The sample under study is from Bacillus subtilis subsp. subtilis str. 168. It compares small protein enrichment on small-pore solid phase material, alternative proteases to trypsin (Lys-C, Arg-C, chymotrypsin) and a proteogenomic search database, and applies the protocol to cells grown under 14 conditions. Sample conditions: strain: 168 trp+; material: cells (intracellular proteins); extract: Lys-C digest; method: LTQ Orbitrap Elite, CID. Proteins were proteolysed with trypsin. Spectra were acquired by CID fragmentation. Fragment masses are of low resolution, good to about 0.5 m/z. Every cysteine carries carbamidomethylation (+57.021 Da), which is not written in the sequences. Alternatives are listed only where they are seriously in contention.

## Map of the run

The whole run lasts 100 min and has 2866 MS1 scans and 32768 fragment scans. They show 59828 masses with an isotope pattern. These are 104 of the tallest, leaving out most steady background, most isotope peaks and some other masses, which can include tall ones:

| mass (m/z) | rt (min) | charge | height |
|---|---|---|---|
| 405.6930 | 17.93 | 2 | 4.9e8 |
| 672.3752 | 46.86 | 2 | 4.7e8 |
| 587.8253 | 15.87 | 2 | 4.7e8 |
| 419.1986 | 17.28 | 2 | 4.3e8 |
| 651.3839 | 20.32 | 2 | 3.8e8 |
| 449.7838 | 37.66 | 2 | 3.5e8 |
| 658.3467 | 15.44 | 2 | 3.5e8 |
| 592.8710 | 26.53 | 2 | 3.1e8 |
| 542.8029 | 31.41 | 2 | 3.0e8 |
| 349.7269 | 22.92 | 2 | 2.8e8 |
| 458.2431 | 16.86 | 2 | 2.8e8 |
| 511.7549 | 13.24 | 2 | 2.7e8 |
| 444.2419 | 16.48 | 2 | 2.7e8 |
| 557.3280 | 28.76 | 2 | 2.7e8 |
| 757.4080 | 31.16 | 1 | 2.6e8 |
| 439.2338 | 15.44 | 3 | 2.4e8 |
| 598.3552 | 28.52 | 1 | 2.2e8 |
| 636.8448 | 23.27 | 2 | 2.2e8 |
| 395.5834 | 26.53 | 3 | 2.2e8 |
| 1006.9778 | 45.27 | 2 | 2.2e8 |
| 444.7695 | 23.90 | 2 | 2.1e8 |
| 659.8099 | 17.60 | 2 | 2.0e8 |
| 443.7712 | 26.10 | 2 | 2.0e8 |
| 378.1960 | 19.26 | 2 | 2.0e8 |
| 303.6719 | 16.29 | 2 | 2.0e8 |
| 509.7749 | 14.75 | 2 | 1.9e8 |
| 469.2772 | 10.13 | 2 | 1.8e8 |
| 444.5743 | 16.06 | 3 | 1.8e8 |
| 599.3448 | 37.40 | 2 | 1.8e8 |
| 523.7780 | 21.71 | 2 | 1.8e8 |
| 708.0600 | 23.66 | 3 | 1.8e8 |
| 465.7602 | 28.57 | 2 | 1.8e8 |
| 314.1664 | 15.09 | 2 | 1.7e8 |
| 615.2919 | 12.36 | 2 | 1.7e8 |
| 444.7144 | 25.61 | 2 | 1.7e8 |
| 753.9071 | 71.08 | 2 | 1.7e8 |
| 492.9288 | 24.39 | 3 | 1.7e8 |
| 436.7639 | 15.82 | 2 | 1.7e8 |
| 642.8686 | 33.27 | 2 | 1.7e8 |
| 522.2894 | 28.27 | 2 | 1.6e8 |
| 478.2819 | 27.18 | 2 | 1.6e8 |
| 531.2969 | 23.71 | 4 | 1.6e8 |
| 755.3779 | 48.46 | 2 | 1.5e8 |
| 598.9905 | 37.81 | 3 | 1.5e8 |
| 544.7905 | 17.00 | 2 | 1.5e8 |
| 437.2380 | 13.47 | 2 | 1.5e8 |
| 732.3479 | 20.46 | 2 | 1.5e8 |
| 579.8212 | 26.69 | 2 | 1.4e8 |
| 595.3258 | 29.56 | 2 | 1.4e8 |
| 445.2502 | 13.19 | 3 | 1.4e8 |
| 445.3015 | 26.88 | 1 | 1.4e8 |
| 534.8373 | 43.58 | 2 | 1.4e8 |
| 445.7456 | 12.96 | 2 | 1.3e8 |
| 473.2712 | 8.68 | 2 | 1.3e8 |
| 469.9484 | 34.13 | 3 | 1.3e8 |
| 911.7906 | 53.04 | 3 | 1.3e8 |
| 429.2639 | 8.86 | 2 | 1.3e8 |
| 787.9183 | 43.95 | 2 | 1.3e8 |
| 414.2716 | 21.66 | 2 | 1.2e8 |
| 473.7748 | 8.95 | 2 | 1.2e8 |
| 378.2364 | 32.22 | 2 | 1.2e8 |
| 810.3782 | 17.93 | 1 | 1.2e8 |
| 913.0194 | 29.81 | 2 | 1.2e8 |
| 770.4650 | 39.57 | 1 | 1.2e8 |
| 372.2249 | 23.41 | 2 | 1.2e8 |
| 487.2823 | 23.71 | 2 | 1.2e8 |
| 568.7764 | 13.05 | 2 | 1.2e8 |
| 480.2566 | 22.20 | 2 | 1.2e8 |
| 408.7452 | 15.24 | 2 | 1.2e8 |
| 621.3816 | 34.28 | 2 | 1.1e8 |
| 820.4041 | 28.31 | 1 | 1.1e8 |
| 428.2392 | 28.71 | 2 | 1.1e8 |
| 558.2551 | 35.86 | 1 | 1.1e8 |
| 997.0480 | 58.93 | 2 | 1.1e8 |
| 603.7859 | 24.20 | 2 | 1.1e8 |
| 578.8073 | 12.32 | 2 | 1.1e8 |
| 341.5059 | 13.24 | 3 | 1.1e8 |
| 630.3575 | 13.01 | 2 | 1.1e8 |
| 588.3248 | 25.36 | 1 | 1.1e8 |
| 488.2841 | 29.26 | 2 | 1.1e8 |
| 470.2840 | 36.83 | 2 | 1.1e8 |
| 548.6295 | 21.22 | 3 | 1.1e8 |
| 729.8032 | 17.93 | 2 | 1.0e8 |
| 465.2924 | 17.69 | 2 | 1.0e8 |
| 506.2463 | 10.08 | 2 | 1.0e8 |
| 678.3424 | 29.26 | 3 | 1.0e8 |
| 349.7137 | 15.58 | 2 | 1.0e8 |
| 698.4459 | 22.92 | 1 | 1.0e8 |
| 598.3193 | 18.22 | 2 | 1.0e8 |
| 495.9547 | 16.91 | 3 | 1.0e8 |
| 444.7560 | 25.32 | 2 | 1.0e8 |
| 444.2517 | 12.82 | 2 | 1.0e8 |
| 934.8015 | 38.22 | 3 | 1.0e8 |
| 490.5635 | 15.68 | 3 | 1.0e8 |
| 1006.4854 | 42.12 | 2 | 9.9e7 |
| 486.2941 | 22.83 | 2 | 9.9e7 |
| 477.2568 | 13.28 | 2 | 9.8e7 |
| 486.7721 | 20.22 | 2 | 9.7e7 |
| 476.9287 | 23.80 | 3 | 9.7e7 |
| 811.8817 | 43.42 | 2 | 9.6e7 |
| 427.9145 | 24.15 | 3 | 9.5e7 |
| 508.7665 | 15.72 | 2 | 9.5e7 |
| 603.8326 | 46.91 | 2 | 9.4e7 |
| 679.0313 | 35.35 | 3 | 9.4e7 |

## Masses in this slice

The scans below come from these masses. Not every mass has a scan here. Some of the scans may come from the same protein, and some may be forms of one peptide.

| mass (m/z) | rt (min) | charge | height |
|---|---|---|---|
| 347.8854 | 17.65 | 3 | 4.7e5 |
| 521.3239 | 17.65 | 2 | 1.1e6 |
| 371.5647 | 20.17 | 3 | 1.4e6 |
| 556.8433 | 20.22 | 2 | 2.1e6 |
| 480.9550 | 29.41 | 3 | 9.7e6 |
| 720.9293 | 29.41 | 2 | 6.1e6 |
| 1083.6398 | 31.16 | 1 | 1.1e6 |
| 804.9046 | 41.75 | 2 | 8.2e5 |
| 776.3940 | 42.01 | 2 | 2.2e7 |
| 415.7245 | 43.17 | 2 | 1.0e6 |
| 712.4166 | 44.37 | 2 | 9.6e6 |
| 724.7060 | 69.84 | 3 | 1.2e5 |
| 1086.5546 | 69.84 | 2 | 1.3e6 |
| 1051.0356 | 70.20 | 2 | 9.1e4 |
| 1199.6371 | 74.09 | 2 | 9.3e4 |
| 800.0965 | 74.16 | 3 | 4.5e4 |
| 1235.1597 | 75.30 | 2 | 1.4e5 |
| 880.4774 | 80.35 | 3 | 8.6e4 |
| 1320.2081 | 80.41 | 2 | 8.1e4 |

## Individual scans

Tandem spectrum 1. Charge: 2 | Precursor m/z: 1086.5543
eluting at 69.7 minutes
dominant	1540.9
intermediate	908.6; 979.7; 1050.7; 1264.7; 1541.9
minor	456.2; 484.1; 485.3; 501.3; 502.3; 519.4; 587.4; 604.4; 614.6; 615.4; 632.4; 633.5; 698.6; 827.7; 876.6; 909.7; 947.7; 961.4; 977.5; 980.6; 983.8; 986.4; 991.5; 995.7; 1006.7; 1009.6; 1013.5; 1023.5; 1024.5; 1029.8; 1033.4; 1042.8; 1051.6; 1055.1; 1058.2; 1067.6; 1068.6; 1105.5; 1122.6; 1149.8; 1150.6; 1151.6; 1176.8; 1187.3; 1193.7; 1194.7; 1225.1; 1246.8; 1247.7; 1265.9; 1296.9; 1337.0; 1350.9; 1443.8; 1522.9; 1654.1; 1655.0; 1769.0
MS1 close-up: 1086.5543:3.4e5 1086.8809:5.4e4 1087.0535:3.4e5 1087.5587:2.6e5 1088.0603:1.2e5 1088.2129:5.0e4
Fragment annotation: {"y6": 698.6, "y8": 908.6, "y9": 979.7, "y10": 1050.7, "y11": 1149.8, "y12": 1296.9, "y13": 1443.8, "y14": 1540.9, "y15": 1654.1, "y15(2+)": 827.7, "y16": 1769.0, "b5": 519.4, "b6": 632.4, "b8": 876.6, "b9": 1023.5, "b10": 1122.6, "b11": 1193.7, "b12": 1264.7, "y14-18": 1522.9, "b5-18": 501.3, "b5-17": 502.3, "b6-17": 615.4, "b9-17": 1006.7, "b10-17": 1105.5, "b11-17": 1176.8, "b12-18": 1246.8, "b12-17": 1247.7, "a6": 604.4, "a9": 995.7, "b6 iso1": 633.5, "y8 iso1": 909.7, "y9 iso1": 980.6, "b9 iso1": 1024.5, "y10 iso1": 1051.6, "y11 iso1": 1150.6, "b11 iso1": 1194.7, "b12 iso1": 1265.9, "y14 iso1": 1541.9, "y15 iso1": 1655.0}
Peptide candidates:
* ANAFDIPFFVAAPLSTFDTK: 99%
Protein: Methylthioribose-1-phosphate isomerase (mtnA, O31662)

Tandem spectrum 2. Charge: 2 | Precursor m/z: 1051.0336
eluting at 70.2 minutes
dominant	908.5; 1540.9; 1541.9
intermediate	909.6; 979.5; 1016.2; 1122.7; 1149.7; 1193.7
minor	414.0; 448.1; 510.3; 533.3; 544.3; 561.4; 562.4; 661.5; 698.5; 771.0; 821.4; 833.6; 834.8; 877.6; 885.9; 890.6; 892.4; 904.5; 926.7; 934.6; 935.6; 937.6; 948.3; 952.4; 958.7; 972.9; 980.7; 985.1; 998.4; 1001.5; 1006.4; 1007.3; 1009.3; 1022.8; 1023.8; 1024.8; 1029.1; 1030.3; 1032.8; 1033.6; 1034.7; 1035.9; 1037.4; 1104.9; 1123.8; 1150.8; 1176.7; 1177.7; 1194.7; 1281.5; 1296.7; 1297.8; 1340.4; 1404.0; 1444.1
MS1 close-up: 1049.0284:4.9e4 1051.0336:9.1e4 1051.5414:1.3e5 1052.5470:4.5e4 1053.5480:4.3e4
Against scan 1, this peptide measures about 71.04 Da lighter. Recurring here: that scan's y6, y8, y9, y11, y12 and y14. Moved by the same mass: that scan's b5 to 448.1 (b4 here), b6 to 561.4 (b5 here), b9 to 952.4 (b8 here), b11 to 1122.7 (b10 here), b12 to 1193.7 (b11 here).
Fragment annotation: {"y4": 510.3, "y6": 698.5, "y8": 908.5, "y9": 979.5, "y11": 1149.7, "y12": 1296.7, "y14": 1540.9, "y14(2+)": 771.0, "y17(2+)": 958.7, "b4": 448.1, "b5": 561.4, "b8": 952.4, "b10": 1122.7, "b11": 1193.7, "y8-18": 890.6, "b5-17": 544.3, "b8-18": 934.6, "b8-17": 935.6, "b11-17": 1176.7, "a5": 533.3, "b9-18 or y10-17": 1033.6, "b5 iso1": 562.4, "y8 iso1": 909.6, "y9 iso1": 980.7, "b10 iso1": 1123.8, "y11 iso1": 1150.8, "b11-17 iso1": 1177.7, "b11 iso1": 1194.7, "y12 iso1": 1297.8, "y14 iso1": 1541.9}
Peptide candidates:
* NAFDIPFFVAAPLSTFDTK: 99%
Protein: Methylthioribose-1-phosphate isomerase (mtnA, O31662)

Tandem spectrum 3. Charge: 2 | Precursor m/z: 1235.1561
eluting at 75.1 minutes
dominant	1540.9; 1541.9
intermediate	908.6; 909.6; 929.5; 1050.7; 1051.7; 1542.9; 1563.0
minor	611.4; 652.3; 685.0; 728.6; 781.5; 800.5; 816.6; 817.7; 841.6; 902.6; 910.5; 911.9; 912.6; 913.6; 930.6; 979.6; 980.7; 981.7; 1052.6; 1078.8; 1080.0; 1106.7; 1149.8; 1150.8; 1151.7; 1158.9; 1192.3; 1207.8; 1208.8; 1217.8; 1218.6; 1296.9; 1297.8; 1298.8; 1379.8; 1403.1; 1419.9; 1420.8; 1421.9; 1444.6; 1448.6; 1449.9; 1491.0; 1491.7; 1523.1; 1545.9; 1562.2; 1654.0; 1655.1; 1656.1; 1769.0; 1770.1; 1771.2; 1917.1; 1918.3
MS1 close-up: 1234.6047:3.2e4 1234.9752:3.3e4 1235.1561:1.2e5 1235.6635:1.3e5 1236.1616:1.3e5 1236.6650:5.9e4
Compared with scan 1, this peptide measures about 297.20 Da heavier. Shared peaks include scan 1's y8, y9, y10, y11, y12, y14, y15 and y16. Shifted by that mass: that scan's b5 to 816.6 (b8 here), b6 to 929.5 (b9 here), b10 to 1419.9 (b13 here), b11 to 1491.0 (b14 here), b12 to 1562.2 (b15 here).
Fragment annotation: {"y5": 611.4, "y8": 908.6, "y9": 979.6, "y10": 1050.7, "y11": 1149.8, "y12": 1296.9, "y14": 1540.9, "y15": 1654.0, "y16": 1769.0, "b8": 816.6, "b9": 929.5, "b13": 1419.9, "b14": 1491.0, "b15": 1562.2, "b9-17": 912.6, "b8 iso1": 817.7, "y8 iso1": 909.6, "b9-17 iso1": 913.6, "b9 iso1": 930.6, "y9 iso1": 980.7, "y12 iso1": 1297.8, "b13 iso1": 1420.8}
Peptide candidates:
* AILANAFDIPFFVAAPLSTFDTK: 90%
Protein: Methylthioribose-1-phosphate isomerase (mtnA, O31662)

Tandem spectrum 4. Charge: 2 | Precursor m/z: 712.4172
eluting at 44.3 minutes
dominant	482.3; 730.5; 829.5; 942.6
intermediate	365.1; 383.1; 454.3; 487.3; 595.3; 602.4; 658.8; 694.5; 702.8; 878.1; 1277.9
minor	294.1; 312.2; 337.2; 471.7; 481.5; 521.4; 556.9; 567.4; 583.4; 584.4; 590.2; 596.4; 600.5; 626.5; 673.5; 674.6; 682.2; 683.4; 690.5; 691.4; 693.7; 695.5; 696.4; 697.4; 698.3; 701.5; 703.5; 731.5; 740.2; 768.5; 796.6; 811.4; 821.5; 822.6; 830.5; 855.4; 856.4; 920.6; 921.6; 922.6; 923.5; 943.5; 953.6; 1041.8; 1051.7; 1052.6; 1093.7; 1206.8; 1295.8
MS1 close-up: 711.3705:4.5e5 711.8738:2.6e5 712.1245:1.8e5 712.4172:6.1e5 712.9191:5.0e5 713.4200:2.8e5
Fragment annotation: {"y4": 487.3, "y5": 602.4, "y6": 673.5, "y7": 730.5, "y8": 829.5, "y9": 942.6, "y10": 1041.8, "y10(2+)": 521.4, "y11(2+)": 556.9, "y12(2+)": 600.5, "b3": 312.2, "b4": 383.1, "b5": 482.3, "b6": 595.3, "b7": 694.5, "b9": 822.6, "b11": 1093.7, "b12": 1206.8, "b13": 1277.9, "y5-18": 584.4, "y8-18": 811.4, "y13-17": 1295.8, "b3-18": 294.1, "b10-17": 920.6, "a5": 454.3, "a6": 567.4, "parent-18(2+)": 703.5, "b6 iso1": 596.4, "y6 iso1": 674.6, "b7 iso1": 695.5, "y7 iso1": 731.5, "y8 iso1": 830.5, "y9 iso1": 943.5}
Peptide candidates:
* [Gln->pyro-Glu]-QISAVIVGADRIAK: 99%
Protein: Methylthioribose-1-phosphate isomerase (mtnA, O31662)

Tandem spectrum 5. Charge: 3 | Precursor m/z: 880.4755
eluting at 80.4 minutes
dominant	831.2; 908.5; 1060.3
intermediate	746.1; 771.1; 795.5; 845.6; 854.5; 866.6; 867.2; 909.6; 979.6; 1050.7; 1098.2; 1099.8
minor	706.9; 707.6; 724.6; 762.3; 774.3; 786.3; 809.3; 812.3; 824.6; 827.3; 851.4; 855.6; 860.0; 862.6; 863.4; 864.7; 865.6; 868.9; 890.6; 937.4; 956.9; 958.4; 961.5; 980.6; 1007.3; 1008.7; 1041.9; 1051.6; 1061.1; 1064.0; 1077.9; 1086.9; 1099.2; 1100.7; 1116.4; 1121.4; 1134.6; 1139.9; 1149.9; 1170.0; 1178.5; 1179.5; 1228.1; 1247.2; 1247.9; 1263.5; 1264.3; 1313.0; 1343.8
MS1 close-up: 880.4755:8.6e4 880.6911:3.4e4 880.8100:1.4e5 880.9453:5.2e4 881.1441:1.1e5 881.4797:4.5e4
Against scan 3, this peptide measures about 170.11 Da heavier. Shared peaks include that scan's y8, y9, y10 and y11. Moved by the same mass: scan 3's b9 to 1099.8 (b11 here).
Fragment annotation: {"y8": 908.5, "y9": 979.6, "y10": 1050.7, "y11": 1149.9, "y14(2+)": 771.1, "y20(2+)": 1086.9, "b8": 724.6, "b11": 1099.8, "b13": 1343.8, "b14(2+)": 746.1, "b15(2+)": 795.5, "b16(2+)": 831.2, "b17(2+)": 866.6, "y8-18": 890.6, "y9-18": 961.5, "b8-17": 707.6, "b9-17": 854.5, "b9-17 iso1": 855.6, "y8 iso1": 909.6, "y9 iso1": 980.6, "y10 iso1": 1051.6, "b11 iso1": 1100.7}
Peptide candidates:
* GLAILANAFDIPFFVAAPLSTFDTK: 90%
Protein: Methylthioribose-1-phosphate isomerase (mtnA, O31662)

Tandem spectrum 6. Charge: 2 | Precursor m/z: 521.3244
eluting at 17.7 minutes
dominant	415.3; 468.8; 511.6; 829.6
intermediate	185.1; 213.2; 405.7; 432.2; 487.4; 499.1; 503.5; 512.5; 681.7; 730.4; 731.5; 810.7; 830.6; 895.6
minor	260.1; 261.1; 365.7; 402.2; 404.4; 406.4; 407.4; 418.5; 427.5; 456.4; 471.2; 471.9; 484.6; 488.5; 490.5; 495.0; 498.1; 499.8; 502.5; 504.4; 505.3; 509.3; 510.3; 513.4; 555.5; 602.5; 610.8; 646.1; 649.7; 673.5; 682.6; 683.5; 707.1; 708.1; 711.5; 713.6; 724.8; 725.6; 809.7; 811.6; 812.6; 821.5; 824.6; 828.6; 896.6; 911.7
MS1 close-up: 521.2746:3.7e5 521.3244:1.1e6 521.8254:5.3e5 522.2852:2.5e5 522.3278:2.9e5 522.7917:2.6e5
Compared with scan 4, this peptide measures about 382.19 Da lighter. Recurring here: scan 4's y4, y5, y6, y7 and y8. Moved by the same mass: scan 4's b6 to 213.2 (b2 here), b11 to 711.5 (b7 here), b12 to 824.6 (b8 here), b13 to 895.6 (b9 here).
Fragment annotation: {"y4": 487.4, "y5": 602.5, "y6": 673.5, "y7": 730.4, "y8": 829.6, "y8(2+)": 415.3, "y9(2+)": 471.9, "b2": 213.2, "b6": 555.5, "b7": 711.5, "b8": 824.6, "b9": 895.6, "a2": 185.1, "y4 iso1": 488.5, "y7 iso1": 731.5, "y8 iso1": 830.6, "b9 iso1": 896.6}
Peptide candidates:
* VIVGADRIAK: 99%
Protein: Methylthioribose-1-phosphate isomerase (mtnA, O31662)

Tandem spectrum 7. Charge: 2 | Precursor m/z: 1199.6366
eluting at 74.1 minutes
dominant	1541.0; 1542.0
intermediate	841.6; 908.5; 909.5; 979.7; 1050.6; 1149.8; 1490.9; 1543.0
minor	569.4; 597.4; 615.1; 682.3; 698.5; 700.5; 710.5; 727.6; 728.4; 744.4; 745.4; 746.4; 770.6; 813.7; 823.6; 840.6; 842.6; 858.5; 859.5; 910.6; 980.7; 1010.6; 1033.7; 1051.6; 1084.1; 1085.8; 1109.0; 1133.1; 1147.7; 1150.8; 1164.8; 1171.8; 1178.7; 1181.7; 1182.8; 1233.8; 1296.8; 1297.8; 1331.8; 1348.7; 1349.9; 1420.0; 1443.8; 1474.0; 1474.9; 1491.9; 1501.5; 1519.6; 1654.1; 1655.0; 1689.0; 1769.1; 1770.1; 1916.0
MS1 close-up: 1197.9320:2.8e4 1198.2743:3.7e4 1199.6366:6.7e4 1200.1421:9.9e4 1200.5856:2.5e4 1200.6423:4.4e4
Against scan 3, the neutral mass is about 71.04 Da lighter. The peaks in common include scan 3's y8, y9, y10, y11, y12, y14, y15 and y16. Shifted by that mass: that scan's b8 to 745.4 (b7 here), b9 to 858.5 (b8 here), b13 to 1348.7 (b12 here), b14 to 1420.0 (b13 here), b15 to 1490.9 (b14 here).
Fragment annotation: {"y6": 698.5, "y8": 908.5, "y9": 979.7, "y10": 1050.6, "y11": 1149.8, "y12": 1296.8, "y13": 1443.8, "y14": 1541.0, "y15": 1654.1, "y16": 1769.1, "y17": 1916.0, "b7": 745.4, "b8": 858.5, "b12": 1348.7, "b13": 1420.0, "b14": 1490.9, "y10-17": 1033.7, "b7-18": 727.6, "b7-17": 728.4, "b8-18": 840.6, "b8-17": 841.6, "b10-17": 1085.8, "b12-17": 1331.8, "b14-17": 1474.0, "b17-18": 1770.1, "b7 iso1": 746.4, "b8-17 iso1": 842.6, "b8 iso1": 859.5, "y8 iso1": 909.5, "y9 iso1": 980.7, "y10 iso1": 1051.6, "y11 iso1": 1150.8, "y12 iso1": 1297.8, "b12 iso1": 1349.9, "b14-17 iso1": 1474.9, "b14 iso1": 1491.9, "y14 iso1": 1542.0, "y15 iso1": 1655.0}
Peptide candidates:
* ILANAFDIPFFVAAPLSTFDTK: 99%
Protein: Methylthioribose-1-phosphate isomerase (mtnA, O31662)

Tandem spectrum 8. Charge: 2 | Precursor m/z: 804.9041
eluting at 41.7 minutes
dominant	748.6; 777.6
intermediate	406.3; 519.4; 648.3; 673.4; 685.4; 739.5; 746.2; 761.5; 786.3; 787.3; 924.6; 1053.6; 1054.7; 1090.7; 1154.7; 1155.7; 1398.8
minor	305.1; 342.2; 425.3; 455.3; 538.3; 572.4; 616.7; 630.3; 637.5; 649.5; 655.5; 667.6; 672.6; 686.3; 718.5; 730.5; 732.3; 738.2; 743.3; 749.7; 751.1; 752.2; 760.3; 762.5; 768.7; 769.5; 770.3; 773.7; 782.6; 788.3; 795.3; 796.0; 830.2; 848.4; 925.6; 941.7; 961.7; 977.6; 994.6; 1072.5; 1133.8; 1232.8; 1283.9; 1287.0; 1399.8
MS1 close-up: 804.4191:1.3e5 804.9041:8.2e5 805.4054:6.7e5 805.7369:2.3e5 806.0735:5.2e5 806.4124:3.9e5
Fragment annotation: none
Peptide candidates: no reliable match

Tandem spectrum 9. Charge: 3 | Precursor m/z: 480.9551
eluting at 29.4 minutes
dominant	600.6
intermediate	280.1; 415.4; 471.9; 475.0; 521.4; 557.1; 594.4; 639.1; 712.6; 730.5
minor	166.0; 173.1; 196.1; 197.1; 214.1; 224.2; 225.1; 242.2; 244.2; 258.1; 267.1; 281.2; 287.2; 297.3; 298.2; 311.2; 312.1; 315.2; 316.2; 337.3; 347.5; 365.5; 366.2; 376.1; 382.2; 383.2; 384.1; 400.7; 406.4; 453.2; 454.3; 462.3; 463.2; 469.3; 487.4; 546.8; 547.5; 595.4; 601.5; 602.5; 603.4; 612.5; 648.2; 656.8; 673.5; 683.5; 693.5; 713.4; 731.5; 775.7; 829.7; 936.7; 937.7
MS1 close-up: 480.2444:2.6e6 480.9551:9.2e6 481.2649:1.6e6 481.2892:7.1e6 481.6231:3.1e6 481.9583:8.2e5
Compared with scan 4, this peptide measures about 17.02 Da heavier. Recurring here: that scan's y4, y5, y6, y7, y10(2+), y11(2+) and y12(2+).
Fragment annotation: {"y4": 487.4, "y5": 602.5, "y6": 673.5, "y6(2+)": 337.3, "y7": 730.5, "y8(2+)": 415.4, "y9(2+)": 471.9, "y9(3+)": 315.2, "y10(2+)": 521.4, "y11(2+)": 557.1, "y12(2+)": 600.6, "y12(3+)": 400.7, "b2-18": 224.2, "b3-17": 312.1, "b4-18": 382.2, "b4-17": 383.2, "b6-18": 594.4, "b7-18": 693.5, "b13-18(2+)": 639.1, "y7(2+) or y11-18(3+)": 365.5, "b13(2+) or y13-18(2+)": 648.2, "parent-18(3+)": 475.0, "b4-17 iso1": 384.1, "y7 iso1": 731.5}
Peptide candidates:
* QISAVIVGADRIAK: 99%
Protein: Methylthioribose-1-phosphate isomerase (mtnA, O31662)

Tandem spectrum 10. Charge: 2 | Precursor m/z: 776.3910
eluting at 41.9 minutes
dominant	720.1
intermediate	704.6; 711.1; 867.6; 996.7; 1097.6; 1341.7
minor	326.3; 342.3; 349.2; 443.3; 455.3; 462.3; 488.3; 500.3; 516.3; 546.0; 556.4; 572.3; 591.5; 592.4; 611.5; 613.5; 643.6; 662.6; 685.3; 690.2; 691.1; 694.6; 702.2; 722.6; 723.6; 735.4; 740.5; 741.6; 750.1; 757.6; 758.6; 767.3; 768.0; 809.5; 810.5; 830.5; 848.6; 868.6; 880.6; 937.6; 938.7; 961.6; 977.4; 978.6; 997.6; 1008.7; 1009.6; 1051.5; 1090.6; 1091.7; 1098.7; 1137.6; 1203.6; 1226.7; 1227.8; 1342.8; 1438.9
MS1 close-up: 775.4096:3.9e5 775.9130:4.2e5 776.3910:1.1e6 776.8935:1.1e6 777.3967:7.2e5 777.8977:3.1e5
Fragment annotation: {"y3": 349.2, "y4": 462.3, "y5": 591.5, "y6": 704.6, "y7": 867.6, "y8": 996.7, "y9": 1097.6, "y10": 1226.7, "y11": 1341.7, "y12": 1438.9, "y12(2+)": 720.1, "b3": 326.3, "b4": 455.3, "b5": 556.4, "b6": 685.3, "b7": 848.6, "b8": 961.6, "b9": 1090.6, "b10": 1203.6, "y12-18(2+)": 711.1, "b7-18": 830.5, "parent-18(2+)": 767.3, "y5 iso1": 592.4, "y7 iso1": 868.6, "y8 iso1": 997.6, "b9 iso1": 1091.7, "y9 iso1": 1098.7, "y10 iso1": 1227.8, "y11 iso1": 1342.8}
Peptide candidates:
* LPDETEYLELTTK: 99%
Protein: Methylthioribose-1-phosphate isomerase (mtnA, O31662)

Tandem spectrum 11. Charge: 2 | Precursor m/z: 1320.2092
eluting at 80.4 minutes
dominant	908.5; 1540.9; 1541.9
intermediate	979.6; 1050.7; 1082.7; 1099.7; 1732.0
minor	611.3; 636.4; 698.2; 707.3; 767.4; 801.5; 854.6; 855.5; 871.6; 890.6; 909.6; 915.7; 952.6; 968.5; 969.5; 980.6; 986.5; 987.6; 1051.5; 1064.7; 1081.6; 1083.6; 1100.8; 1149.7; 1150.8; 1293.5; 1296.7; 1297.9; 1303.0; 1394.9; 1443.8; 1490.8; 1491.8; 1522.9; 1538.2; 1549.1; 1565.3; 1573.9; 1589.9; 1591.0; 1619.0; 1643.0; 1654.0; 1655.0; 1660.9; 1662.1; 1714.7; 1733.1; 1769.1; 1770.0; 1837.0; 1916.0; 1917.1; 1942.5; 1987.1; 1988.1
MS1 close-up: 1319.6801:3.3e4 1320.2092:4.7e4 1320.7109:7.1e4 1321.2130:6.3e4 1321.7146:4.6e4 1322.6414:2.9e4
The same neutral mass as scan 5, at another charge and at about the same time. Recurring here: that scan's b11, y8, y9, y10 and y11.
Fragment annotation: {"y5": 611.3, "y6": 698.2, "y8": 908.5, "y9": 979.6, "y10": 1050.7, "y11": 1149.7, "y12": 1296.7, "y13": 1443.8, "y14": 1540.9, "y15": 1654.0, "y16": 1769.1, "y17": 1916.0, "y18": 1987.1, "b9": 871.6, "b10": 986.5, "b11": 1099.7, "b14": 1490.8, "b15": 1589.9, "b16": 1660.9, "b17": 1732.0, "y8-18": 890.6, "y14-18": 1522.9, "b7-17": 636.4, "b8-17": 707.3, "b9-17": 854.6, "b10-18": 968.5, "b11-18": 1081.6, "b11-17": 1082.7, "b16-18": 1643.0, "b9-17 iso1": 855.5, "y8 iso1": 909.6, "y9 iso1": 980.6, "b10 iso1": 987.6, "y10 iso1": 1051.5, "b11-17 iso1": 1083.6, "b11 iso1": 1100.8, "y11 iso1": 1150.8, "b14 iso1": 1491.8, "y14 iso1": 1541.9, "b15 iso1": 1591.0, "y15 iso1": 1655.0, "b16 iso1": 1662.1, "b17 iso1": 1733.1, "y16 iso1": 1770.0, "y17 iso1": 1917.1, "y18 iso1": 1988.1}
Peptide candidates:
* GLAILANAFDIPFFVAAPLSTFDTK: 99%
Protein: Methylthioribose-1-phosphate isomerase (mtnA, O31662)

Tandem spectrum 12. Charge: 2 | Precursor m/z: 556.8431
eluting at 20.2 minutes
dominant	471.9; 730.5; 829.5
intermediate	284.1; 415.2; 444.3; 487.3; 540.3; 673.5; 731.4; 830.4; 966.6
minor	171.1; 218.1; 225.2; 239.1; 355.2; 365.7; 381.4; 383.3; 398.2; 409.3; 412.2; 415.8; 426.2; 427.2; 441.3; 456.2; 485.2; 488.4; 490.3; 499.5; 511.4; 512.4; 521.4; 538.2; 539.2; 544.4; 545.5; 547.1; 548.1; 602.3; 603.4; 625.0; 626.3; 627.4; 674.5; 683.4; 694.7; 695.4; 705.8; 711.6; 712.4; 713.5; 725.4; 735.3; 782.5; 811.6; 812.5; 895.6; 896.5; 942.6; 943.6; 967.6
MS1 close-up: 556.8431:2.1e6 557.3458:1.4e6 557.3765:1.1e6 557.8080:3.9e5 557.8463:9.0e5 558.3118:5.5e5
Compared with scan 6, this peptide measures about 71.04 Da heavier. Shared peaks include that scan's y4, y5, y6, y7, y8, y8(2+) and y9(2+). Moved by the same mass: scan 6's b2 to 284.1 (b3 here), b6 to 626.3 (b7 here), b7 to 782.5 (b8 here), b8 to 895.6 (b9 here), b9 to 966.6 (b10 here).
Fragment annotation: {"y2": 218.1, "y4": 487.3, "y5": 602.3, "y6": 673.5, "y7": 730.5, "y7(2+)": 365.7, "y8": 829.5, "y8(2+)": 415.2, "y9": 942.6, "y9(2+)": 471.9, "y10(2+)": 521.4, "b2": 171.1, "b3": 284.1, "b4": 383.3, "b6": 511.4, "b7": 626.3, "b8": 782.5, "b9": 895.6, "b10": 966.6, "y7-18": 712.4, "y8-18": 811.6, "y8-17": 812.5, "a4": 355.2, "y4 iso1": 488.4, "y5 iso1": 603.4, "b7 iso1": 627.4, "y6 iso1": 674.5, "y7-18 iso1": 713.5, "y7 iso1": 731.4, "y8 iso1": 830.4, "b9 iso1": 896.5, "y9 iso1": 943.6, "b10 iso1": 967.6}
Peptide candidates:
* AVIVGADRIAK: 99%
Protein: Methylthioribose-1-phosphate isomerase (mtnA, O31662)

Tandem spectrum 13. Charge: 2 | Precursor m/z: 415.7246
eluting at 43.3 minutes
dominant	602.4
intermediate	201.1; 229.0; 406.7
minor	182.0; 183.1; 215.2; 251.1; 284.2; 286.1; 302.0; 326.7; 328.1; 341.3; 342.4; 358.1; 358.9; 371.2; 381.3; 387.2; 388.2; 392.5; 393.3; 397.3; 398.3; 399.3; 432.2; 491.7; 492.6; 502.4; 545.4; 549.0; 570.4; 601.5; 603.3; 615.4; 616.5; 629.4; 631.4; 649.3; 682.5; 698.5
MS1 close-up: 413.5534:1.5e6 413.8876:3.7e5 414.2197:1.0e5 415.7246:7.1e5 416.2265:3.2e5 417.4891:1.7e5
Fragment annotation: {"y3": 432.2, "y4": 545.4, "y5": 602.4, "b2": 229.0, "b3": 286.1, "b6": 649.3, "a2": 201.1, "a4": 371.2, "parent-18(2+)": 406.7, "y5 iso1": 603.3}
Peptide candidates:
* DLGLHIY: 98%
Protein: Methylthioribose-1-phosphate isomerase (mtnA, O31662)

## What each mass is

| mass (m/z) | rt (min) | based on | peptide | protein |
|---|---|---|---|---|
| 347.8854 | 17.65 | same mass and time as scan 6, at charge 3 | VIVGADRIAK | mtnA |
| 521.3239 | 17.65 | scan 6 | VIVGADRIAK | mtnA |
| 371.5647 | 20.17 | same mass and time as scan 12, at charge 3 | AVIVGADRIAK | mtnA |
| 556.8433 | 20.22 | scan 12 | AVIVGADRIAK | mtnA |
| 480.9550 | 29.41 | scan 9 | QISAVIVGADRIAK | mtnA |
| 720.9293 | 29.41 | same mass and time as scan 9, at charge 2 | QISAVIVGADRIAK | mtnA |
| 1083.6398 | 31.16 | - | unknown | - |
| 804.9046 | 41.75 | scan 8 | unknown | - |
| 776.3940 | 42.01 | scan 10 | LPDETEYLELTTK | mtnA |
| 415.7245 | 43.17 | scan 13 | DLGLHIY | mtnA |
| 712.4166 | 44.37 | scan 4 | [Gln->pyro-Glu]-QISAVIVGADRIAK | mtnA |
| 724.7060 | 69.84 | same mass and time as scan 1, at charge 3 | ANAFDIPFFVAAPLSTFDTK | mtnA |
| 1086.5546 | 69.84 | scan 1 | ANAFDIPFFVAAPLSTFDTK | mtnA |
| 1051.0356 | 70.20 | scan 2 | NAFDIPFFVAAPLSTFDTK | mtnA |
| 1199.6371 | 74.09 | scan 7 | ILANAFDIPFFVAAPLSTFDTK | mtnA |
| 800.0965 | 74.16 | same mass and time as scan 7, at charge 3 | ILANAFDIPFFVAAPLSTFDTK | mtnA |
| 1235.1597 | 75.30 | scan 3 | AILANAFDIPFFVAAPLSTFDTK | mtnA |
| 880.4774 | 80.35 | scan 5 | GLAILANAFDIPFFVAAPLSTFDTK | mtnA |
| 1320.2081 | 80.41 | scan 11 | GLAILANAFDIPFFVAAPLSTFDTK | mtnA |

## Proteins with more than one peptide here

- Scans 1, 2, 3, 4, 5, 6, 7, 9, 10, 11, 12 and 13: 10 peptides of Methylthioribose-1-phosphate isomerase (mtnA, O31662). These scans cover residues 26-38, 184-190, 231-244 and 256-280 of its 353 residues.